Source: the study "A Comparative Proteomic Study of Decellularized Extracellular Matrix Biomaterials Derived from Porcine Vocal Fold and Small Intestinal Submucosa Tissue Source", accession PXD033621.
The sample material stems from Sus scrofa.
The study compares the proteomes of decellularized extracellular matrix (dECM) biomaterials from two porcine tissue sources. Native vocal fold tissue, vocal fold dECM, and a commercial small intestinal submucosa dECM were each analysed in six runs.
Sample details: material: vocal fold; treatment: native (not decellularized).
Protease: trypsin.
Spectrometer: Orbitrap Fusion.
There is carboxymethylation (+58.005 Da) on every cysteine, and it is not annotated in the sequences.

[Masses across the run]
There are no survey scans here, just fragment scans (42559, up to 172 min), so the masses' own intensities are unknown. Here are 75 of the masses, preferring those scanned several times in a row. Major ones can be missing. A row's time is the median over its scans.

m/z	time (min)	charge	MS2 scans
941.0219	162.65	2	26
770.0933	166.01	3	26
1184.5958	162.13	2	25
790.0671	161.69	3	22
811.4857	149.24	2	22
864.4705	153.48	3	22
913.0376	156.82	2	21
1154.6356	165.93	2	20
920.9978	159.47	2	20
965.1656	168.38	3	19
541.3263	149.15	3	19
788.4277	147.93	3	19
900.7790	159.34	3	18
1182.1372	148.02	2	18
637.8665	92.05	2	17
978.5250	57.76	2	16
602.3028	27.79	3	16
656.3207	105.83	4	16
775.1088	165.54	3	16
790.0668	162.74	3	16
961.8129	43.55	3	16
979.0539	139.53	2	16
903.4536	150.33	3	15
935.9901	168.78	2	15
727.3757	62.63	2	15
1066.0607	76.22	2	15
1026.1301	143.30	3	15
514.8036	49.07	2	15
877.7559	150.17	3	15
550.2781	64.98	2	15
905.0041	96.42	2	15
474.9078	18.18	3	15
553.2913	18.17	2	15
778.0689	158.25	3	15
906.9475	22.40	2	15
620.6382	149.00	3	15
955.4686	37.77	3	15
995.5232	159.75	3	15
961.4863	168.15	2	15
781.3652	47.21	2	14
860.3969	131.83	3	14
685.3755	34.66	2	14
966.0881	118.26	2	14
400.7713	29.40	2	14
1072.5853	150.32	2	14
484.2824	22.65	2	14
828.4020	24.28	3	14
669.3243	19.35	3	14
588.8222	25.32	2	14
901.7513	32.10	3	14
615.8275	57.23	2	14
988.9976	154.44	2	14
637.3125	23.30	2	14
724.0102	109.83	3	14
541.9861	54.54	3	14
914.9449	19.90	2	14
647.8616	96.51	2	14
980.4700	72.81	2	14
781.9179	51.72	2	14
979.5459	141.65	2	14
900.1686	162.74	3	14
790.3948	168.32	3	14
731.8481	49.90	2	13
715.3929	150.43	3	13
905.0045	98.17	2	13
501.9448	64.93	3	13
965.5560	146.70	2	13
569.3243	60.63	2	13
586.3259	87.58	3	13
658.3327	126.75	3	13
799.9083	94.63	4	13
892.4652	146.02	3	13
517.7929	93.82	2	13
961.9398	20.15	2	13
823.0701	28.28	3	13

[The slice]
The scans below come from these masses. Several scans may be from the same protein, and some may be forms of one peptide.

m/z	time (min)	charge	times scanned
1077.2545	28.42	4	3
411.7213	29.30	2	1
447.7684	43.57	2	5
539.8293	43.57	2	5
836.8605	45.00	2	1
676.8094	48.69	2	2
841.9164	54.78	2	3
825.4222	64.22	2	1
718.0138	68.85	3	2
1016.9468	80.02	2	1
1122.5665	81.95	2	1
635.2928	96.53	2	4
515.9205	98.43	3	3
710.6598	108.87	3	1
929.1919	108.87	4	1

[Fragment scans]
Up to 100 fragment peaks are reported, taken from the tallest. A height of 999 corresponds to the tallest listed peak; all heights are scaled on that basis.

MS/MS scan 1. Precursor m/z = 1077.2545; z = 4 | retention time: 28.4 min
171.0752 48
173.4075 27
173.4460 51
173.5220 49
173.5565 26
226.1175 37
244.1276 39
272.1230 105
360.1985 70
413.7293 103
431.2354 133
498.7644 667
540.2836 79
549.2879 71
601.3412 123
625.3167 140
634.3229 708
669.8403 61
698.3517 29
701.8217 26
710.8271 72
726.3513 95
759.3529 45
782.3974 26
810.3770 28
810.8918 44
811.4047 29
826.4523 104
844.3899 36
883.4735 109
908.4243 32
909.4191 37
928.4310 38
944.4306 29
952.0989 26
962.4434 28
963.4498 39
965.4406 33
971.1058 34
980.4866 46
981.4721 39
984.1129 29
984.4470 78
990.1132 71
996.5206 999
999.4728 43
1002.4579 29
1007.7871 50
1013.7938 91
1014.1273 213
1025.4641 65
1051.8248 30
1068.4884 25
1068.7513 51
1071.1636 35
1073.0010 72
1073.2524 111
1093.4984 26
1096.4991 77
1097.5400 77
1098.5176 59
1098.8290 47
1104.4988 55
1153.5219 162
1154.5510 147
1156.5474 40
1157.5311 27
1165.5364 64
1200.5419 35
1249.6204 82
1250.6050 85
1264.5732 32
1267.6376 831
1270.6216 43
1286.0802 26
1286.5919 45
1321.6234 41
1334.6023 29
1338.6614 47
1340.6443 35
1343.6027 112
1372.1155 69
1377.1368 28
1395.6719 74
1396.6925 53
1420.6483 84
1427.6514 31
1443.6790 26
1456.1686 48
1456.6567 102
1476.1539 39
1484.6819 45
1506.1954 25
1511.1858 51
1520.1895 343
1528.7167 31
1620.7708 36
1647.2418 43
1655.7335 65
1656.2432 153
Sequence: none found

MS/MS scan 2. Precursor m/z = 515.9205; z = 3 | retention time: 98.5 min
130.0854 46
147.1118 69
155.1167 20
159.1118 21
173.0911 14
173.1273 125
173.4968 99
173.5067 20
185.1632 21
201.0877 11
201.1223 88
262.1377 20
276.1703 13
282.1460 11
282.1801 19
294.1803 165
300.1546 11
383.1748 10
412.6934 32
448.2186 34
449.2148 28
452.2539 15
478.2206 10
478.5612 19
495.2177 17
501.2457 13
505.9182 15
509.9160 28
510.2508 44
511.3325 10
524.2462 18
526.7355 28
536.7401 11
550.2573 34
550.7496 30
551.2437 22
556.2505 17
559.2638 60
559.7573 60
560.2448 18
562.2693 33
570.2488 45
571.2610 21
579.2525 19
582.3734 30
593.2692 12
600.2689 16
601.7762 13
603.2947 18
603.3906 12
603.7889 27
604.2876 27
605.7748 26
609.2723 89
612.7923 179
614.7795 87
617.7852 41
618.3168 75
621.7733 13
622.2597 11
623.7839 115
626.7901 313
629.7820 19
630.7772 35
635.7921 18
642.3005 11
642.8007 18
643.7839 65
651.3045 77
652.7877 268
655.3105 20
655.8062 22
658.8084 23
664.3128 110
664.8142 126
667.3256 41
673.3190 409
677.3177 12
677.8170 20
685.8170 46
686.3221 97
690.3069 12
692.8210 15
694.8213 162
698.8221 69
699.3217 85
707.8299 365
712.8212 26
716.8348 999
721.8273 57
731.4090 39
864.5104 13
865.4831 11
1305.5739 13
Sequence: LSVEALNSLTGEFK and a calcium ion in place of two protons (+37.947 Da), position not fixed by the fragments - toss-up, 40%; else other - toss-up, 60%
Fragment annotation:
- y1+, 147.1118
- y2+, 294.1803
- y11++, 623.7839
- y12++, 673.3190
- y12+++, 449.2148
- y13++, 716.8348
- b2+, 201.1223
- b6+, 651.3045
- y1-NH3+, 130.0854
- y2-H2O+, 276.1703
- y5-H2O++, 282.1460
- y11-H2O++, 614.7795
- y12-H2O++, 664.3128
- y13-H2O++, 707.8299
- b3-H2O+, 282.1801
- a2+, 173.1273
- parent-H2O+++, 509.9160
- parent-H2O+++ M+1, 510.2508
- y12-H2O++ M+1, 664.8142

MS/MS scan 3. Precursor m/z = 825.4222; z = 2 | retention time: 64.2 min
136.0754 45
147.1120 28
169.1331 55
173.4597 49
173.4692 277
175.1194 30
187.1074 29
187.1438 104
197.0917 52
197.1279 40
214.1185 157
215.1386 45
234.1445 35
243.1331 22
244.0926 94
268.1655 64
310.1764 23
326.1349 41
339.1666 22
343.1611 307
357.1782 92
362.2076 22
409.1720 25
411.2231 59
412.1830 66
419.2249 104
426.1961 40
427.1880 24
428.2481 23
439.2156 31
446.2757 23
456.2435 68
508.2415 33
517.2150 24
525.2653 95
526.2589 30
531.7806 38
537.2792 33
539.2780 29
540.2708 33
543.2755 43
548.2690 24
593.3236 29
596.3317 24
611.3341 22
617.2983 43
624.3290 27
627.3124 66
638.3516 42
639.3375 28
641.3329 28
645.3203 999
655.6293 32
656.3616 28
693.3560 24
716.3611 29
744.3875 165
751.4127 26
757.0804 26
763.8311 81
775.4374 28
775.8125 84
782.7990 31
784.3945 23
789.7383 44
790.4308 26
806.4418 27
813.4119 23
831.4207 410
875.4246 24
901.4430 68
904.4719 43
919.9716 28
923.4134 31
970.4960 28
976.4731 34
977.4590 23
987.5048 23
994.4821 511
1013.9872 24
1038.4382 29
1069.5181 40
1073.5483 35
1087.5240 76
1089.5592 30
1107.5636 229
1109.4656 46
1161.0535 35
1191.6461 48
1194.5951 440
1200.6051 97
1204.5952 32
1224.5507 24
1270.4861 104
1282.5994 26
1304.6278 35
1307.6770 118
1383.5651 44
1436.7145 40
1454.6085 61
Sequence: VNELSLYSVPEGQSK - near certain, 99%
Fragment annotation:
- y1+, 147.1120
- y2+, 234.1445
- y3+, 362.2076
- y4+, 419.2249
- y5+, 548.2690
- y6+, 645.3203
- y7+, 744.3875
- y8+, 831.4207
- y9+, 994.4821
- y10+, 1107.5636
- y11+, 1194.5951
- y12+, 1307.6770
- y13+, 1436.7145
- b2+, 214.1185
- b3+, 343.1611
- b4+, 456.2435
- b5+, 543.2755
- b6+, 656.3616
- y6-H2O+, 627.3124
- y8-H2O+, 813.4119
- y9-H2O+, 976.4731
- y9-NH3+, 977.4590
- y10-H2O+, 1089.5592
- b2-NH3+, 197.0917
- b3-NH3+, 326.1349
- b4-NH3+, 439.2156
- b5-H2O+, 525.2653
- b6-H2O+, 638.3516
- b6-NH3+, 639.3375
- b9-H2O+, 987.5048
- a4+, 428.2481
- int(VP-CO), 169.1331
- int(SV), 187.1074
- int(VP), 197.1279
- int(EL-CO), 215.1386
- int(EL), 243.1331
- int(NE), 244.0926
- int(NEL-H2O), 339.1666
- int(NEL), 357.1782
- int(PEGQ), 412.1830
- imm(Y), 136.0754

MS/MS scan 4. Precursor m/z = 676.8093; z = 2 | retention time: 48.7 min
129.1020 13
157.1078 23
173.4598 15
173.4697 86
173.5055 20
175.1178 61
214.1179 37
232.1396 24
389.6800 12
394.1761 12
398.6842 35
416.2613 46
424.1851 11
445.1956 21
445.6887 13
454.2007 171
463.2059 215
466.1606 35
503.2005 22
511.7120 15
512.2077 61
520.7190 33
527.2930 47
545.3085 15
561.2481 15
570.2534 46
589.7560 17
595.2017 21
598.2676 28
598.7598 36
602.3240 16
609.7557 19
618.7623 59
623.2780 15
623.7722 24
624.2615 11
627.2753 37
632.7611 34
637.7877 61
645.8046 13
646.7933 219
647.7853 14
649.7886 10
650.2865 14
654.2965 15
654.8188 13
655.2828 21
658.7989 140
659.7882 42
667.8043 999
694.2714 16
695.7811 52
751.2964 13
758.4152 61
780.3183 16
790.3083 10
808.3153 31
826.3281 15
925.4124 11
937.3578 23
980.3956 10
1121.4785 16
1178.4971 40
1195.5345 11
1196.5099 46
Sequence: RPCERSNGYGR - very likely, 90%
Fragment annotation:
- y1+, 175.1178
- y2+, 232.1396
- y10+, 1196.5099
- y10++, 598.7598
- b6++, 394.1761
- b9+, 1121.4785
- b9++, 561.2481
- b10+, 1178.4971
- b10++, 589.7560
- y1-H2O+, 157.1078
- parent-H2O++, 667.8043

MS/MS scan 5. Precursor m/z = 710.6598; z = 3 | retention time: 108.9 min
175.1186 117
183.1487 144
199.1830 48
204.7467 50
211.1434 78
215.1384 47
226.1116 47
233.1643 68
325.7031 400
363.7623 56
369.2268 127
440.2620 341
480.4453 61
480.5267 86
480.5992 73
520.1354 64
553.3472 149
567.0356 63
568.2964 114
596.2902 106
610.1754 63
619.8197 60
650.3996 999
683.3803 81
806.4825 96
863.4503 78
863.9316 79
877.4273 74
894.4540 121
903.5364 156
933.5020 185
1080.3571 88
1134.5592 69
Sequence: YFSYDCGADFPGVPLAPPR - very likely, 90%
Fragment annotation:
- y1+, 175.1186
- y3+, 369.2268
- y4+, 440.2620
- y5+, 553.3472
- y6+, 650.3996
- y6++, 325.7031
- y8+, 806.4825
- y9+, 903.5364
- b9+, 1080.3571
- int(PL-CO), 183.1487
- int(PL), 211.1434

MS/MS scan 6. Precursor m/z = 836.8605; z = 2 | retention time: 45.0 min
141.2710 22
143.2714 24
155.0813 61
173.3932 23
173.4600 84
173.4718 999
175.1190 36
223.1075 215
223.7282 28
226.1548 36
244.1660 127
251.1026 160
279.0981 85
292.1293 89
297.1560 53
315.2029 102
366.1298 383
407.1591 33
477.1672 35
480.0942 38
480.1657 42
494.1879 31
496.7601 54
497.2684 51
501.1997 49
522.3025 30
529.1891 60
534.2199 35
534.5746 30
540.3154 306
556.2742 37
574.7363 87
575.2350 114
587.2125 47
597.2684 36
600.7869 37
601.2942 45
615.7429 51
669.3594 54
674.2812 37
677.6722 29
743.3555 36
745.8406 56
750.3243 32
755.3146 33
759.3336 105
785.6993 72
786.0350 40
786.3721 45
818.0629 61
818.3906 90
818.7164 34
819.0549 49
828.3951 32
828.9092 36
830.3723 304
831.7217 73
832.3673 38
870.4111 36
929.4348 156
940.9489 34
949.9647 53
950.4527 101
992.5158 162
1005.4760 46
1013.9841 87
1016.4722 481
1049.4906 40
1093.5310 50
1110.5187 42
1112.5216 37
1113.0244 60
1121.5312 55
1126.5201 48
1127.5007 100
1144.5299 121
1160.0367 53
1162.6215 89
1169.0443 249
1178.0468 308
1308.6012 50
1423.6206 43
Sequence: SYDYQSVCEPGAAPK - near certain, 99%
Fragment annotation:
- y2+, 244.1660
- y3+, 315.2029
- y6+, 540.3154
- y7+, 669.3594
- y8+, 830.3723
- y9+, 929.4348
- y10+, 1016.4722
- y11+, 1144.5299
- b2+, 251.1026
- b3+, 366.1298
- b4+, 529.1891
- y2-H2O+, 226.1548
- y11-H2O+, 1126.5201
- y11-NH3+, 1127.5007
- a2+, 223.1075
- a4+, 501.1997
- int(PGAA), 297.1560
- int(DYQ), 407.1591
- int(SVCE), 477.1672
- int(DYQS), 494.1879

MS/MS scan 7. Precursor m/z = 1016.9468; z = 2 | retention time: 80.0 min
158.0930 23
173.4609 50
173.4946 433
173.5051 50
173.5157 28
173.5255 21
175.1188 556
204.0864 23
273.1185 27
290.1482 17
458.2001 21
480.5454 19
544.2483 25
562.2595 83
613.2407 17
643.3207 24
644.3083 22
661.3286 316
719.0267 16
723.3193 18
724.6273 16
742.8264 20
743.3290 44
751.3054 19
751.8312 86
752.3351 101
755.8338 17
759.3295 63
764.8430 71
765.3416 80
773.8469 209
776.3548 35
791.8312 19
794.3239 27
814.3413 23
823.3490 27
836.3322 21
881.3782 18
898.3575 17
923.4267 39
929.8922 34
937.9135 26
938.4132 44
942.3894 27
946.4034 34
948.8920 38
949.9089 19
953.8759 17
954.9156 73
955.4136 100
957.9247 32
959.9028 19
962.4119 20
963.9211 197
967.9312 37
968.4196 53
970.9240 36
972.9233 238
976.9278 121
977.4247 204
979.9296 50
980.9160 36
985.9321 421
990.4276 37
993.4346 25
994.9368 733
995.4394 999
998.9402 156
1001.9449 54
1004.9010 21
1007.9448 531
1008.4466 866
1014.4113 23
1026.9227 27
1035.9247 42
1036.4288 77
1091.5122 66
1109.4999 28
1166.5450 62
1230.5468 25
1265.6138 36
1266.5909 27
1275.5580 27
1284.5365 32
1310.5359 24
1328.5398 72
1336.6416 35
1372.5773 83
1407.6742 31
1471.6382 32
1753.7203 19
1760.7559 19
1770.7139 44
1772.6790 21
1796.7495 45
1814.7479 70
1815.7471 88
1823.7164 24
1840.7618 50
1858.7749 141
Sequence: GTGGVDTAAVGSVFDVSNADR + a calcium ion in place of two protons (+37.947 Da) (site open) - very likely, 90%
Fragment annotation:
- y1+, 175.1188
- y2+, 290.1482
- y5+, 562.2595
- y6+, 661.3286
- y7+, 776.3548
- y8+, 923.4267
- y11+, 1166.5450
- y12+, 1265.6138
- y13+, 1336.6416
- y14+, 1407.6742
- y17+, 1760.7559
- y19++, 937.9135
- b4+, 273.1185
- b15+, 1372.5773
- b16+, 1471.6382
- b20+, 1858.7749
- y1-NH3+, 158.0930
- y4-NH3+, 458.2001
- y5-H2O+, 544.2483
- y6-H2O+, 643.3207
- y6-NH3+, 644.3083
- y7-NH3+, 759.3295
- y10-H2O+, 1091.5122
- y20-NH3++, 979.9296
- b20-H2O+, 1840.7618
- parent-H2O++, 1007.9448
- parent-NH3++, 1008.4466
- y19++ M+1, 938.4132

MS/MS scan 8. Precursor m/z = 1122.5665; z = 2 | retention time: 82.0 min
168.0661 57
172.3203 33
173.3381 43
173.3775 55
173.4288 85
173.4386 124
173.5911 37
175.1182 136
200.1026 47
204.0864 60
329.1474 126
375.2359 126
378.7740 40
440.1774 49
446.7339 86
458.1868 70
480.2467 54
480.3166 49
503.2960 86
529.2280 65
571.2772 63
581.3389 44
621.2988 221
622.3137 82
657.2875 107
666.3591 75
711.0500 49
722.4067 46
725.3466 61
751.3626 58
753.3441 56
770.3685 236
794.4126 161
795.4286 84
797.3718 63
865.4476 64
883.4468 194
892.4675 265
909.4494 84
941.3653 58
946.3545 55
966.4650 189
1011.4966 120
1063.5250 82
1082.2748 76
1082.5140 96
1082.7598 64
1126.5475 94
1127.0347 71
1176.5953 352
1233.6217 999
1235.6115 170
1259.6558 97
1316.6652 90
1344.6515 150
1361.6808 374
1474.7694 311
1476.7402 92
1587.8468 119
Sequence: AQEAEQLLQGPLGDQYQTVR - near certain, 98%
Fragment annotation:
- y1+, 175.1182
- y3+, 375.2359
- y4+, 503.2960
- y5+, 666.3591
- y6+, 794.4126
- y7+, 909.4494
- y8+, 966.4650
- y10+, 1176.5953
- y11+, 1233.6217
- y12+, 1361.6808
- y13+, 1474.7694
- y14+, 1587.8468
- b2+, 200.1026
- b3+, 329.1474
- b5+, 529.2280
- b6+, 657.2875
- b7+, 770.3685
- b8+, 883.4468
- b9+, 1011.4966
- y12-NH3+, 1344.6515
- b7-NH3+, 753.3441
- b8-H2O+, 865.4476
- int(QEAE), 458.1868

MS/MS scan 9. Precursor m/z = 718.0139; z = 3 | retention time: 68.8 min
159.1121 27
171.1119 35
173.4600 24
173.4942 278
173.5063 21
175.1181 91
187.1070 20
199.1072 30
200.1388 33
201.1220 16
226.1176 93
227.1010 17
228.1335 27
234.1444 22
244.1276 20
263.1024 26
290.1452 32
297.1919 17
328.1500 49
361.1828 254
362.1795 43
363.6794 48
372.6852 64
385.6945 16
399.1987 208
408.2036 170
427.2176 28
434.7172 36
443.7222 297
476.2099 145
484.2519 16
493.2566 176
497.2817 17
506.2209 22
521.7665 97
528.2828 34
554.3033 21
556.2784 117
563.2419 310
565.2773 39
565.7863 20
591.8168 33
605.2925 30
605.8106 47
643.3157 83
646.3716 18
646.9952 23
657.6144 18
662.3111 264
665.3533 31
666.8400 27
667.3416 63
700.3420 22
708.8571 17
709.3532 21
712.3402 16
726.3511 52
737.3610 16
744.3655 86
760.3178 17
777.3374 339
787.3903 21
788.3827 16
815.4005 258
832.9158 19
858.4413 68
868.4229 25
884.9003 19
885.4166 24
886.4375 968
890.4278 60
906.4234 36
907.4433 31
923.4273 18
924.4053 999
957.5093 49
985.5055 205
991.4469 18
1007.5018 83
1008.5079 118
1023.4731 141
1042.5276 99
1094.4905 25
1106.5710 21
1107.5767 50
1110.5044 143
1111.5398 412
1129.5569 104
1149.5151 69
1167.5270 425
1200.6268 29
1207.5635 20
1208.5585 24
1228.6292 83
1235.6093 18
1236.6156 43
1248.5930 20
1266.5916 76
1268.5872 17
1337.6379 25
Sequence: RGTGGVDTAAVGSVFDVSN[+0.9840]ADR - near certain, 99%
Fragment annotation:
- y1+, 175.1181
- y2+, 290.1452
- y3+, 361.1828
- y4+, 476.2099
- y5+, 563.2419
- y6+, 662.3111
- y7+, 777.3374
- y8+, 924.4053
- y9+, 1023.4731
- y10+, 1110.5044
- y11+, 1167.5270
- y12+, 1266.5916
- y13+, 1337.6379
- b7+, 643.3157
- b8+, 744.3655
- b8++, 372.6852
- b9+, 815.4005
- b9++, 408.2036
- b10+, 886.4375
- b10++, 443.7222
- b11+, 985.5055
- b11++, 493.2566
- b12+, 1042.5276
- b12++, 521.7665
- b13+, 1129.5569
- b13++, 565.2773
- b14+, 1228.6292
- y7-NH3+, 760.3178
- y11-H2O+, 1149.5151
- y12-H2O+, 1248.5930
- b8-H2O+, 726.3511
- b8-H2O++, 363.6794
- b9-H2O++, 399.1987
- b10-H2O+, 868.4229
- b10-H2O++, 434.7172
- b11-H2O++, 484.2519
- b13-H2O+, 1111.5398
- b13-H2O++, 556.2784
- b14-H2O++, 605.8106
- b20-NH3++, 923.4273
- a10+, 858.4413
- a11+, 957.5093
- a14+, 1200.6268
- parent-NH3+++, 712.3402
- int(SV-CO), 159.1121
- int(AV), 171.1119
- int(SV), 187.1070
- int(TAA-H2O), 226.1176
- int(AVG), 228.1335
- int(TAA), 244.1276
- int(FD), 263.1024

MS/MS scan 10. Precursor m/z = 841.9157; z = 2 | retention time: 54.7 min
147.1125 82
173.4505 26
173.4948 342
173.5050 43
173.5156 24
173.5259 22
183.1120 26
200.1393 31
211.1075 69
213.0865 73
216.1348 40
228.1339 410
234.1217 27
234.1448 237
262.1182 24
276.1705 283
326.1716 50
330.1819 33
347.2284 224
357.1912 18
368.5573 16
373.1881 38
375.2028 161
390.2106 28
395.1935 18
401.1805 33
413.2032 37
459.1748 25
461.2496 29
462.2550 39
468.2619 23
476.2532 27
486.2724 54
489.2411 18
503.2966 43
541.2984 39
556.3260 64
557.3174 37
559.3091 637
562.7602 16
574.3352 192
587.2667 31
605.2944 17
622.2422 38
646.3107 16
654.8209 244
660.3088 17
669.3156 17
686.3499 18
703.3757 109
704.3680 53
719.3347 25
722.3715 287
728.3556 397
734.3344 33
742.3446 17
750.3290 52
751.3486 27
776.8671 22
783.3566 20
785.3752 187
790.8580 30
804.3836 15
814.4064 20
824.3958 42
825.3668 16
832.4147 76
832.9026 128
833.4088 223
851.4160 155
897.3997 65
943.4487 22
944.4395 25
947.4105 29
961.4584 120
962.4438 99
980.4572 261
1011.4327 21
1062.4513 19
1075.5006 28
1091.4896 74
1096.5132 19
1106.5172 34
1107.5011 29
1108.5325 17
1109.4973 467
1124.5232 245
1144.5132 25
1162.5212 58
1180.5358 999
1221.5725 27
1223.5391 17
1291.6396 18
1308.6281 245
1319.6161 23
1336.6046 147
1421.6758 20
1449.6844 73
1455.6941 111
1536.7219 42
Sequence: LNFKAEEEYPDLSK - near certain, 99%
Fragment annotation:
- y1+, 147.1125
- y2+, 234.1448
- y3+, 347.2284
- y4+, 462.2550
- y5+, 559.3091
- y6+, 722.3715
- y7+, 851.4160
- y8+, 980.4572
- y9+, 1109.4973
- y10+, 1180.5358
- y11+, 1308.6281
- y11++, 654.8209
- y12+, 1455.6941
- y12++, 728.3556
- y13++, 785.3752
- b2+, 228.1339
- b3+, 375.2028
- b4+, 503.2966
- b5+, 574.3352
- b6+, 703.3757
- b7+, 832.4147
- b8+, 961.4584
- b9+, 1124.5232
- b9++, 562.7602
- b10+, 1221.5725
- b11+, 1336.6046
- b12+, 1449.6844
- b13+, 1536.7219
- y2-H2O+, 216.1348
- y5-H2O+, 541.2984
- y6-H2O+, 704.3680
- y8-H2O+, 962.4438
- y9-H2O+, 1091.4896
- y10-H2O+, 1162.5212
- y11-NH3++, 646.3107
- y13-NH3++, 776.8671
- b2-NH3+, 211.1075
- b3-H2O+, 357.1912
- b4-NH3+, 486.2724
- b5-H2O+, 556.3260
- b6-NH3+, 686.3499
- b7-H2O+, 814.4064
- b8-H2O+, 943.4487
- b8-NH3+, 944.4395
- b9-H2O+, 1106.5172
- b9-NH3+, 1107.5011
- a2+, 200.1393
- parent-H2O++, 832.9026
- parent-NH3++, 833.4088
- int(PD), 213.0865
- int(NF-CO), 234.1217
- int(NF), 262.1182
- int(FK), 276.1705
- int(PDL), 326.1716
- int(NFK), 390.2106
- int(PDLS), 413.2032
- int(AEEE), 459.1748
- int(NFKA), 461.2496
- int(FKAE), 476.2532

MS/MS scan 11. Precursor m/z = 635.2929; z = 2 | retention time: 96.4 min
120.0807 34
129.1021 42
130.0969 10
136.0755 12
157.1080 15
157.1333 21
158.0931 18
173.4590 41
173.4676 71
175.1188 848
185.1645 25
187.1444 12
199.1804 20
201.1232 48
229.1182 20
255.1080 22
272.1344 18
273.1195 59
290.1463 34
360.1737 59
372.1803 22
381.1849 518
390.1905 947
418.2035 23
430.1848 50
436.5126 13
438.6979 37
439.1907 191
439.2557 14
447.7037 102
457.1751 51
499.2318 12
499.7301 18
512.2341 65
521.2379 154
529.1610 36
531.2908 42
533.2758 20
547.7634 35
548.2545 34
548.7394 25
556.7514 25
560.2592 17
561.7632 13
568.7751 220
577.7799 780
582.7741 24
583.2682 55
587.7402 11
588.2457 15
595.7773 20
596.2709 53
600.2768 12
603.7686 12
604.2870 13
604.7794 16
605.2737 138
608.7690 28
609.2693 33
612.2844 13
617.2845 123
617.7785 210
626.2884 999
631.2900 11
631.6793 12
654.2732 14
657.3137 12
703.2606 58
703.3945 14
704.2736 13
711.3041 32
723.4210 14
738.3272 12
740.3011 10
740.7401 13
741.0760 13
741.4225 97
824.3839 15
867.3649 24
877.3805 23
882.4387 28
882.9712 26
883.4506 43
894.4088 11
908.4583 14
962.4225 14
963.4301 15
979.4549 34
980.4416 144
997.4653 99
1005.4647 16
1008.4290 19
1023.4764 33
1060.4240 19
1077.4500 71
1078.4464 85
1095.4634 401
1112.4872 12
Sequence: DLFDPIIQDR plus a calcium ion in place of two protons (+37.947 Da), site not determined - very likely, 90%
Fragment annotation:
- y1+, 175.1188
- y2+, 290.1463
- y3+, 418.2035
- y4+, 531.2908
- y6+, 741.4225
- y7++, 447.7037
- y8++, 521.2379
- y9++, 577.7799
- b2+, 229.1182
- b4+, 529.1610
- b8+, 980.4416
- b9+, 1095.4634
- y1-H2O+, 157.1080
- y1-NH3+, 158.0931
- y2-H2O+, 272.1344
- y2-NH3+, 273.1195
- y6-H2O+, 723.4210
- y7-NH3+, 877.3805
- y7-H2O++, 438.6979
- y7-NH3++, 439.1907
- y8-H2O++, 512.2341
- y9-H2O++, 568.7751
- b8-H2O+, 962.4225
- b9-H2O+, 1077.4500
- b9-NH3+, 1078.4464
- a2+, 201.1232
- parent-H2O++, 626.2884
- imm(F), 120.0807
- b8-H2O+ M+1, 963.4301

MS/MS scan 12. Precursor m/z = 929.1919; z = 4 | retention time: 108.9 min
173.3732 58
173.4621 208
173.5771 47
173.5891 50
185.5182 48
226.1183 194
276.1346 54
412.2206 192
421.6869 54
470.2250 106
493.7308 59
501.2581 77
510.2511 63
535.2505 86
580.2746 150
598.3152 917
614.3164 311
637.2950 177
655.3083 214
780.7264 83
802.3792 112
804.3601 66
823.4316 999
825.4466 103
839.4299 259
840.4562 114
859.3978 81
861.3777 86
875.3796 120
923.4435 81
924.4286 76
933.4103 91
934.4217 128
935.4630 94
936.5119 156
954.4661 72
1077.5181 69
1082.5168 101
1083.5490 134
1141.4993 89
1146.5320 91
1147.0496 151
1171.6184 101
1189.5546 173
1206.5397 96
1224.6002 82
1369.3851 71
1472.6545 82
Sequence: none found

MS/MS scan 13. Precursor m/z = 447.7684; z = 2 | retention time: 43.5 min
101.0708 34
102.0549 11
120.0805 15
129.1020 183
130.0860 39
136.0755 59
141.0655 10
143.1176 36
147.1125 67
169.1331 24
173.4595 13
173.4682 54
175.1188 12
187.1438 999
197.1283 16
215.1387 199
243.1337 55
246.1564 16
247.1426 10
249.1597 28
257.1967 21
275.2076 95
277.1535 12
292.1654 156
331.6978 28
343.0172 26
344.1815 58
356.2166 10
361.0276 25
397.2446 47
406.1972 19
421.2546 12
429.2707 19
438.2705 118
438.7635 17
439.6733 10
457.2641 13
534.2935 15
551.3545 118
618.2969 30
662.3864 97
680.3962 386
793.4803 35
Sequence: TLEIYKK - near certain, 99%
Fragment annotation:
- y1+, 147.1125
- y2+, 275.2076
- y3+, 438.2705
- y4+, 551.3545
- y5+, 680.3962
- y6+, 793.4803
- y6++, 397.2446
- b2+, 215.1387
- b3+, 344.1815
- b4+, 457.2641
- y1-H2O+, 129.1020
- y1-NH3+, 130.0860
- y2-H2O+, 257.1967
- y5-H2O+, 662.3864
- y5-H2O++, 331.6978
- b2-H2O+, 197.1283
- a2+, 187.1438
- a4+, 429.2707
- parent-H2O++, 438.7635
- int(LE), 243.1337
- int(IY-CO), 249.1597
- int(IY), 277.1535
- int(YK), 292.1654
- int(LEI), 356.2166
- int(EIY), 406.1972
- int(EIYK), 534.2935
- imm(E), 102.0549
- imm(Y), 136.0755

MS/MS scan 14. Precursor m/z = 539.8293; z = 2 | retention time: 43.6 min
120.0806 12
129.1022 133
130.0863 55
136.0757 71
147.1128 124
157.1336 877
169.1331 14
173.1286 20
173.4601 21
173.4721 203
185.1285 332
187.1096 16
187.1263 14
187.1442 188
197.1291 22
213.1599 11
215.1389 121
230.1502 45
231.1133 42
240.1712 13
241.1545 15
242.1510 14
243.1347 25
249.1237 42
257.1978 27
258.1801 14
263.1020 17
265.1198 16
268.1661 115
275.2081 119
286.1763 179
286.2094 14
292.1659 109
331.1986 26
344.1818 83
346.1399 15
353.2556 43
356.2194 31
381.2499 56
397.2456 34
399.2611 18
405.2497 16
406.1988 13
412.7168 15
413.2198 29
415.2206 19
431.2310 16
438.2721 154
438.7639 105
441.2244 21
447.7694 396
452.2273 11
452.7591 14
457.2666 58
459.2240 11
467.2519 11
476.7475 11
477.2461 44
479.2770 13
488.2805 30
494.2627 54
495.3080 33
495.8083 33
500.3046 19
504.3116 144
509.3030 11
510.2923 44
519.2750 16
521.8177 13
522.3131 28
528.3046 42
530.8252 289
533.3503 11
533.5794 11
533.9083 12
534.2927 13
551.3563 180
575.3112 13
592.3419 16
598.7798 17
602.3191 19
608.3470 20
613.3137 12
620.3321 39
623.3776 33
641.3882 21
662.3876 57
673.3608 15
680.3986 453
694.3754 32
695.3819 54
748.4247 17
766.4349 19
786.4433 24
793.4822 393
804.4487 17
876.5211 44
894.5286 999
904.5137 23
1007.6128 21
Relative to scan 13, the neutral mass is about 184.12 Da heavier. Shared peaks include that scan's y1+, y2+, y3+, y4+, y5+, y6+ and y6++. Moved by the same mass: that scan's b2+ to 399.2611 (b4+ here), b3+ to 528.3046 (b5+ here), b4+ to 641.3882 (b6+ here).
Sequence: ALTLEIYKK - near certain, 99%
Fragment annotation:
- y1+, 147.1128
- y2+, 275.2081
- y3+, 438.2721
- y4+, 551.3563
- y5+, 680.3986
- y6+, 793.4822
- y6++, 397.2456
- y7+, 894.5286
- y7++, 447.7694
- y8+, 1007.6128
- y8++, 504.3116
- b2+, 185.1285
- b3+, 286.1763
- b4+, 399.2611
- b5+, 528.3046
- b6+, 641.3882
- b7+, 804.4487
- y1-H2O+, 129.1022
- y1-NH3+, 130.0863
- y2-H2O+, 257.1978
- y5-H2O+, 662.3876
- y7-H2O+, 876.5211
- y7-H2O++, 438.7639
- y8-H2O++, 495.3080
- b3-H2O+, 268.1661
- b4-H2O+, 381.2499
- b5-H2O+, 510.2923
- b6-H2O+, 623.3776
- b7-H2O+, 786.4433
- a2+, 157.1336
- a3+, 258.1801
- a5+, 500.3046
- parent-H2O++, 530.8252
- int(LT-CO), 187.1442
- int(LT-H2O), 197.1291
- int(LT), 215.1389
- int(LE), 243.1347
- int(YK), 292.1659
- int(TLE), 344.1818
- int(LEI), 356.2194
- int(IYK), 405.2497
- int(EIY), 406.1988
- int(LTLE), 457.2666
- int(EIYK), 534.2927
- imm(Y), 136.0757
- y8-H2O++ M+1, 495.8083

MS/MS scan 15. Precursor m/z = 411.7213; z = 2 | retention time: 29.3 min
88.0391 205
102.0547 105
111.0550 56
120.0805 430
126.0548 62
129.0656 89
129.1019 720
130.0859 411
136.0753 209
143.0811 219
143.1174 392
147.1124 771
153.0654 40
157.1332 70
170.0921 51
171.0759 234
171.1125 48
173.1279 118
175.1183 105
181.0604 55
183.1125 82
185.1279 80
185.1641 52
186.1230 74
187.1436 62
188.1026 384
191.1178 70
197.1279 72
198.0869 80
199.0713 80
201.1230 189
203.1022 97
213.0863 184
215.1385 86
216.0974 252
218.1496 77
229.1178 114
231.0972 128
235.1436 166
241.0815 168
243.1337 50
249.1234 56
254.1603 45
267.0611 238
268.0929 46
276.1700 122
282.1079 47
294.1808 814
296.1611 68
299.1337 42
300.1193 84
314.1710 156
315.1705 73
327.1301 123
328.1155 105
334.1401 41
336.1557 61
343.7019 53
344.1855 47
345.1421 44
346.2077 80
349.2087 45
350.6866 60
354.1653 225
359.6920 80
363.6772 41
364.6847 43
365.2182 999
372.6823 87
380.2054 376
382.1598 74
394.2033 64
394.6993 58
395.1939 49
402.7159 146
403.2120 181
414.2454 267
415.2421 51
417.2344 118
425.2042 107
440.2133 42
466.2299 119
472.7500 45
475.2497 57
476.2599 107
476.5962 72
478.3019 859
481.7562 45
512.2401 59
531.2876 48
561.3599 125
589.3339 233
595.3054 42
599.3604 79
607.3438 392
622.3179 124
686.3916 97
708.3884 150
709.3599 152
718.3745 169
Sequence: NTEIAFK - near certain, 99%
Fragment annotation:
- y1+, 147.1124
- y2+, 294.1808
- y3+, 365.2182
- y4+, 478.3019
- y5+, 607.3438
- y6+, 708.3884
- b2+, 216.0974
- b3+, 345.1421
- y1-H2O+, 129.1019
- y1-NH3+, 130.0859
- y2-H2O+, 276.1700
- y5-H2O+, 589.3339
- b2-H2O+, 198.0869
- b2-NH3+, 199.0713
- b3-H2O+, 327.1301
- b3-NH3+, 328.1155
- b4-H2O+, 440.2133
- a2+, 188.1026
- parent-H2O++, 402.7159
- parent-NH3++, 403.2120
- int(IA-CO), 157.1332
- int(IA), 185.1279
- int(TE-CO), 203.1022
- int(TE-H2O), 213.0863
- int(EI-CO), 215.1385
- int(TE), 231.0972
- int(EI), 243.1337
- int(EIA-H2O), 296.1611
- int(EIA), 314.1710
- imm(E), 102.0547
- imm(F), 120.0805

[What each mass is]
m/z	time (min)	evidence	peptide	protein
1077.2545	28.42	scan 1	unknown	-
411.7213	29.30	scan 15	NTEIAFK	FABP4
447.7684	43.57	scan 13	TLEIYKK	CKM
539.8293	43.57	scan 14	ALTLEIYKK	CKM
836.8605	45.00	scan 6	SYDYQSVCEPGAAPK	Voltage-dependent calcium channel subunit alpha-2/delta-1 isoform X4 (A0A480T791)
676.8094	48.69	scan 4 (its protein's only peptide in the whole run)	RPCERSNGYGR	Chromodomain helicase DNA binding protein 9 (A0A4X1U296) (rests on one peptide)
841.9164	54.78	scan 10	LNFKAEEEYPDLSK	CKM
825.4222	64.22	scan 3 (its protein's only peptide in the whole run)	VNELSLYSVPEGQSK	APOO (rests on one peptide)
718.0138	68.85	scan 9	RGTGGVDTAAVGSVFDVSN[+0.9840]ADR	CKM
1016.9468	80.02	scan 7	GTGGVDTAAVGSVFDVSNADR + a calcium ion in place of two protons (+37.947 Da) (site open)	CKM
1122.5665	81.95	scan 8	AQEAEQLLQGPLGDQYQTVR	LAMB2
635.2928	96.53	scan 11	DLFDPIIQDR, carrying a calcium ion in place of two protons (+37.947 Da) at an undetermined site	CKM
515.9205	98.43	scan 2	LSVEALNSLTGEFK + a calcium ion in place of two protons (+37.947 Da) (site open) (only a guess)	CKM, if the peptide is right
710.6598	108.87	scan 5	YFSYDCGADFPGVPLAPPR	LAMB2
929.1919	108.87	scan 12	unknown	-

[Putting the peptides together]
- Scans 5 and 8: 2 peptides of Laminin subunit beta-2 (LAMB2, A0A8D0Q8X1). These scans cover residues 260-278 and 1783-1802 of its 1886 residues.
- Scans 7, 9, 10, 11, 13 and 14: 6 peptides of Creatine kinase M-type (CKM, Q5XLD3). These scans cover residues 12-25, 33-41, 87-96 and 320-341 of its 381 residues. Scan 2 may belong here too.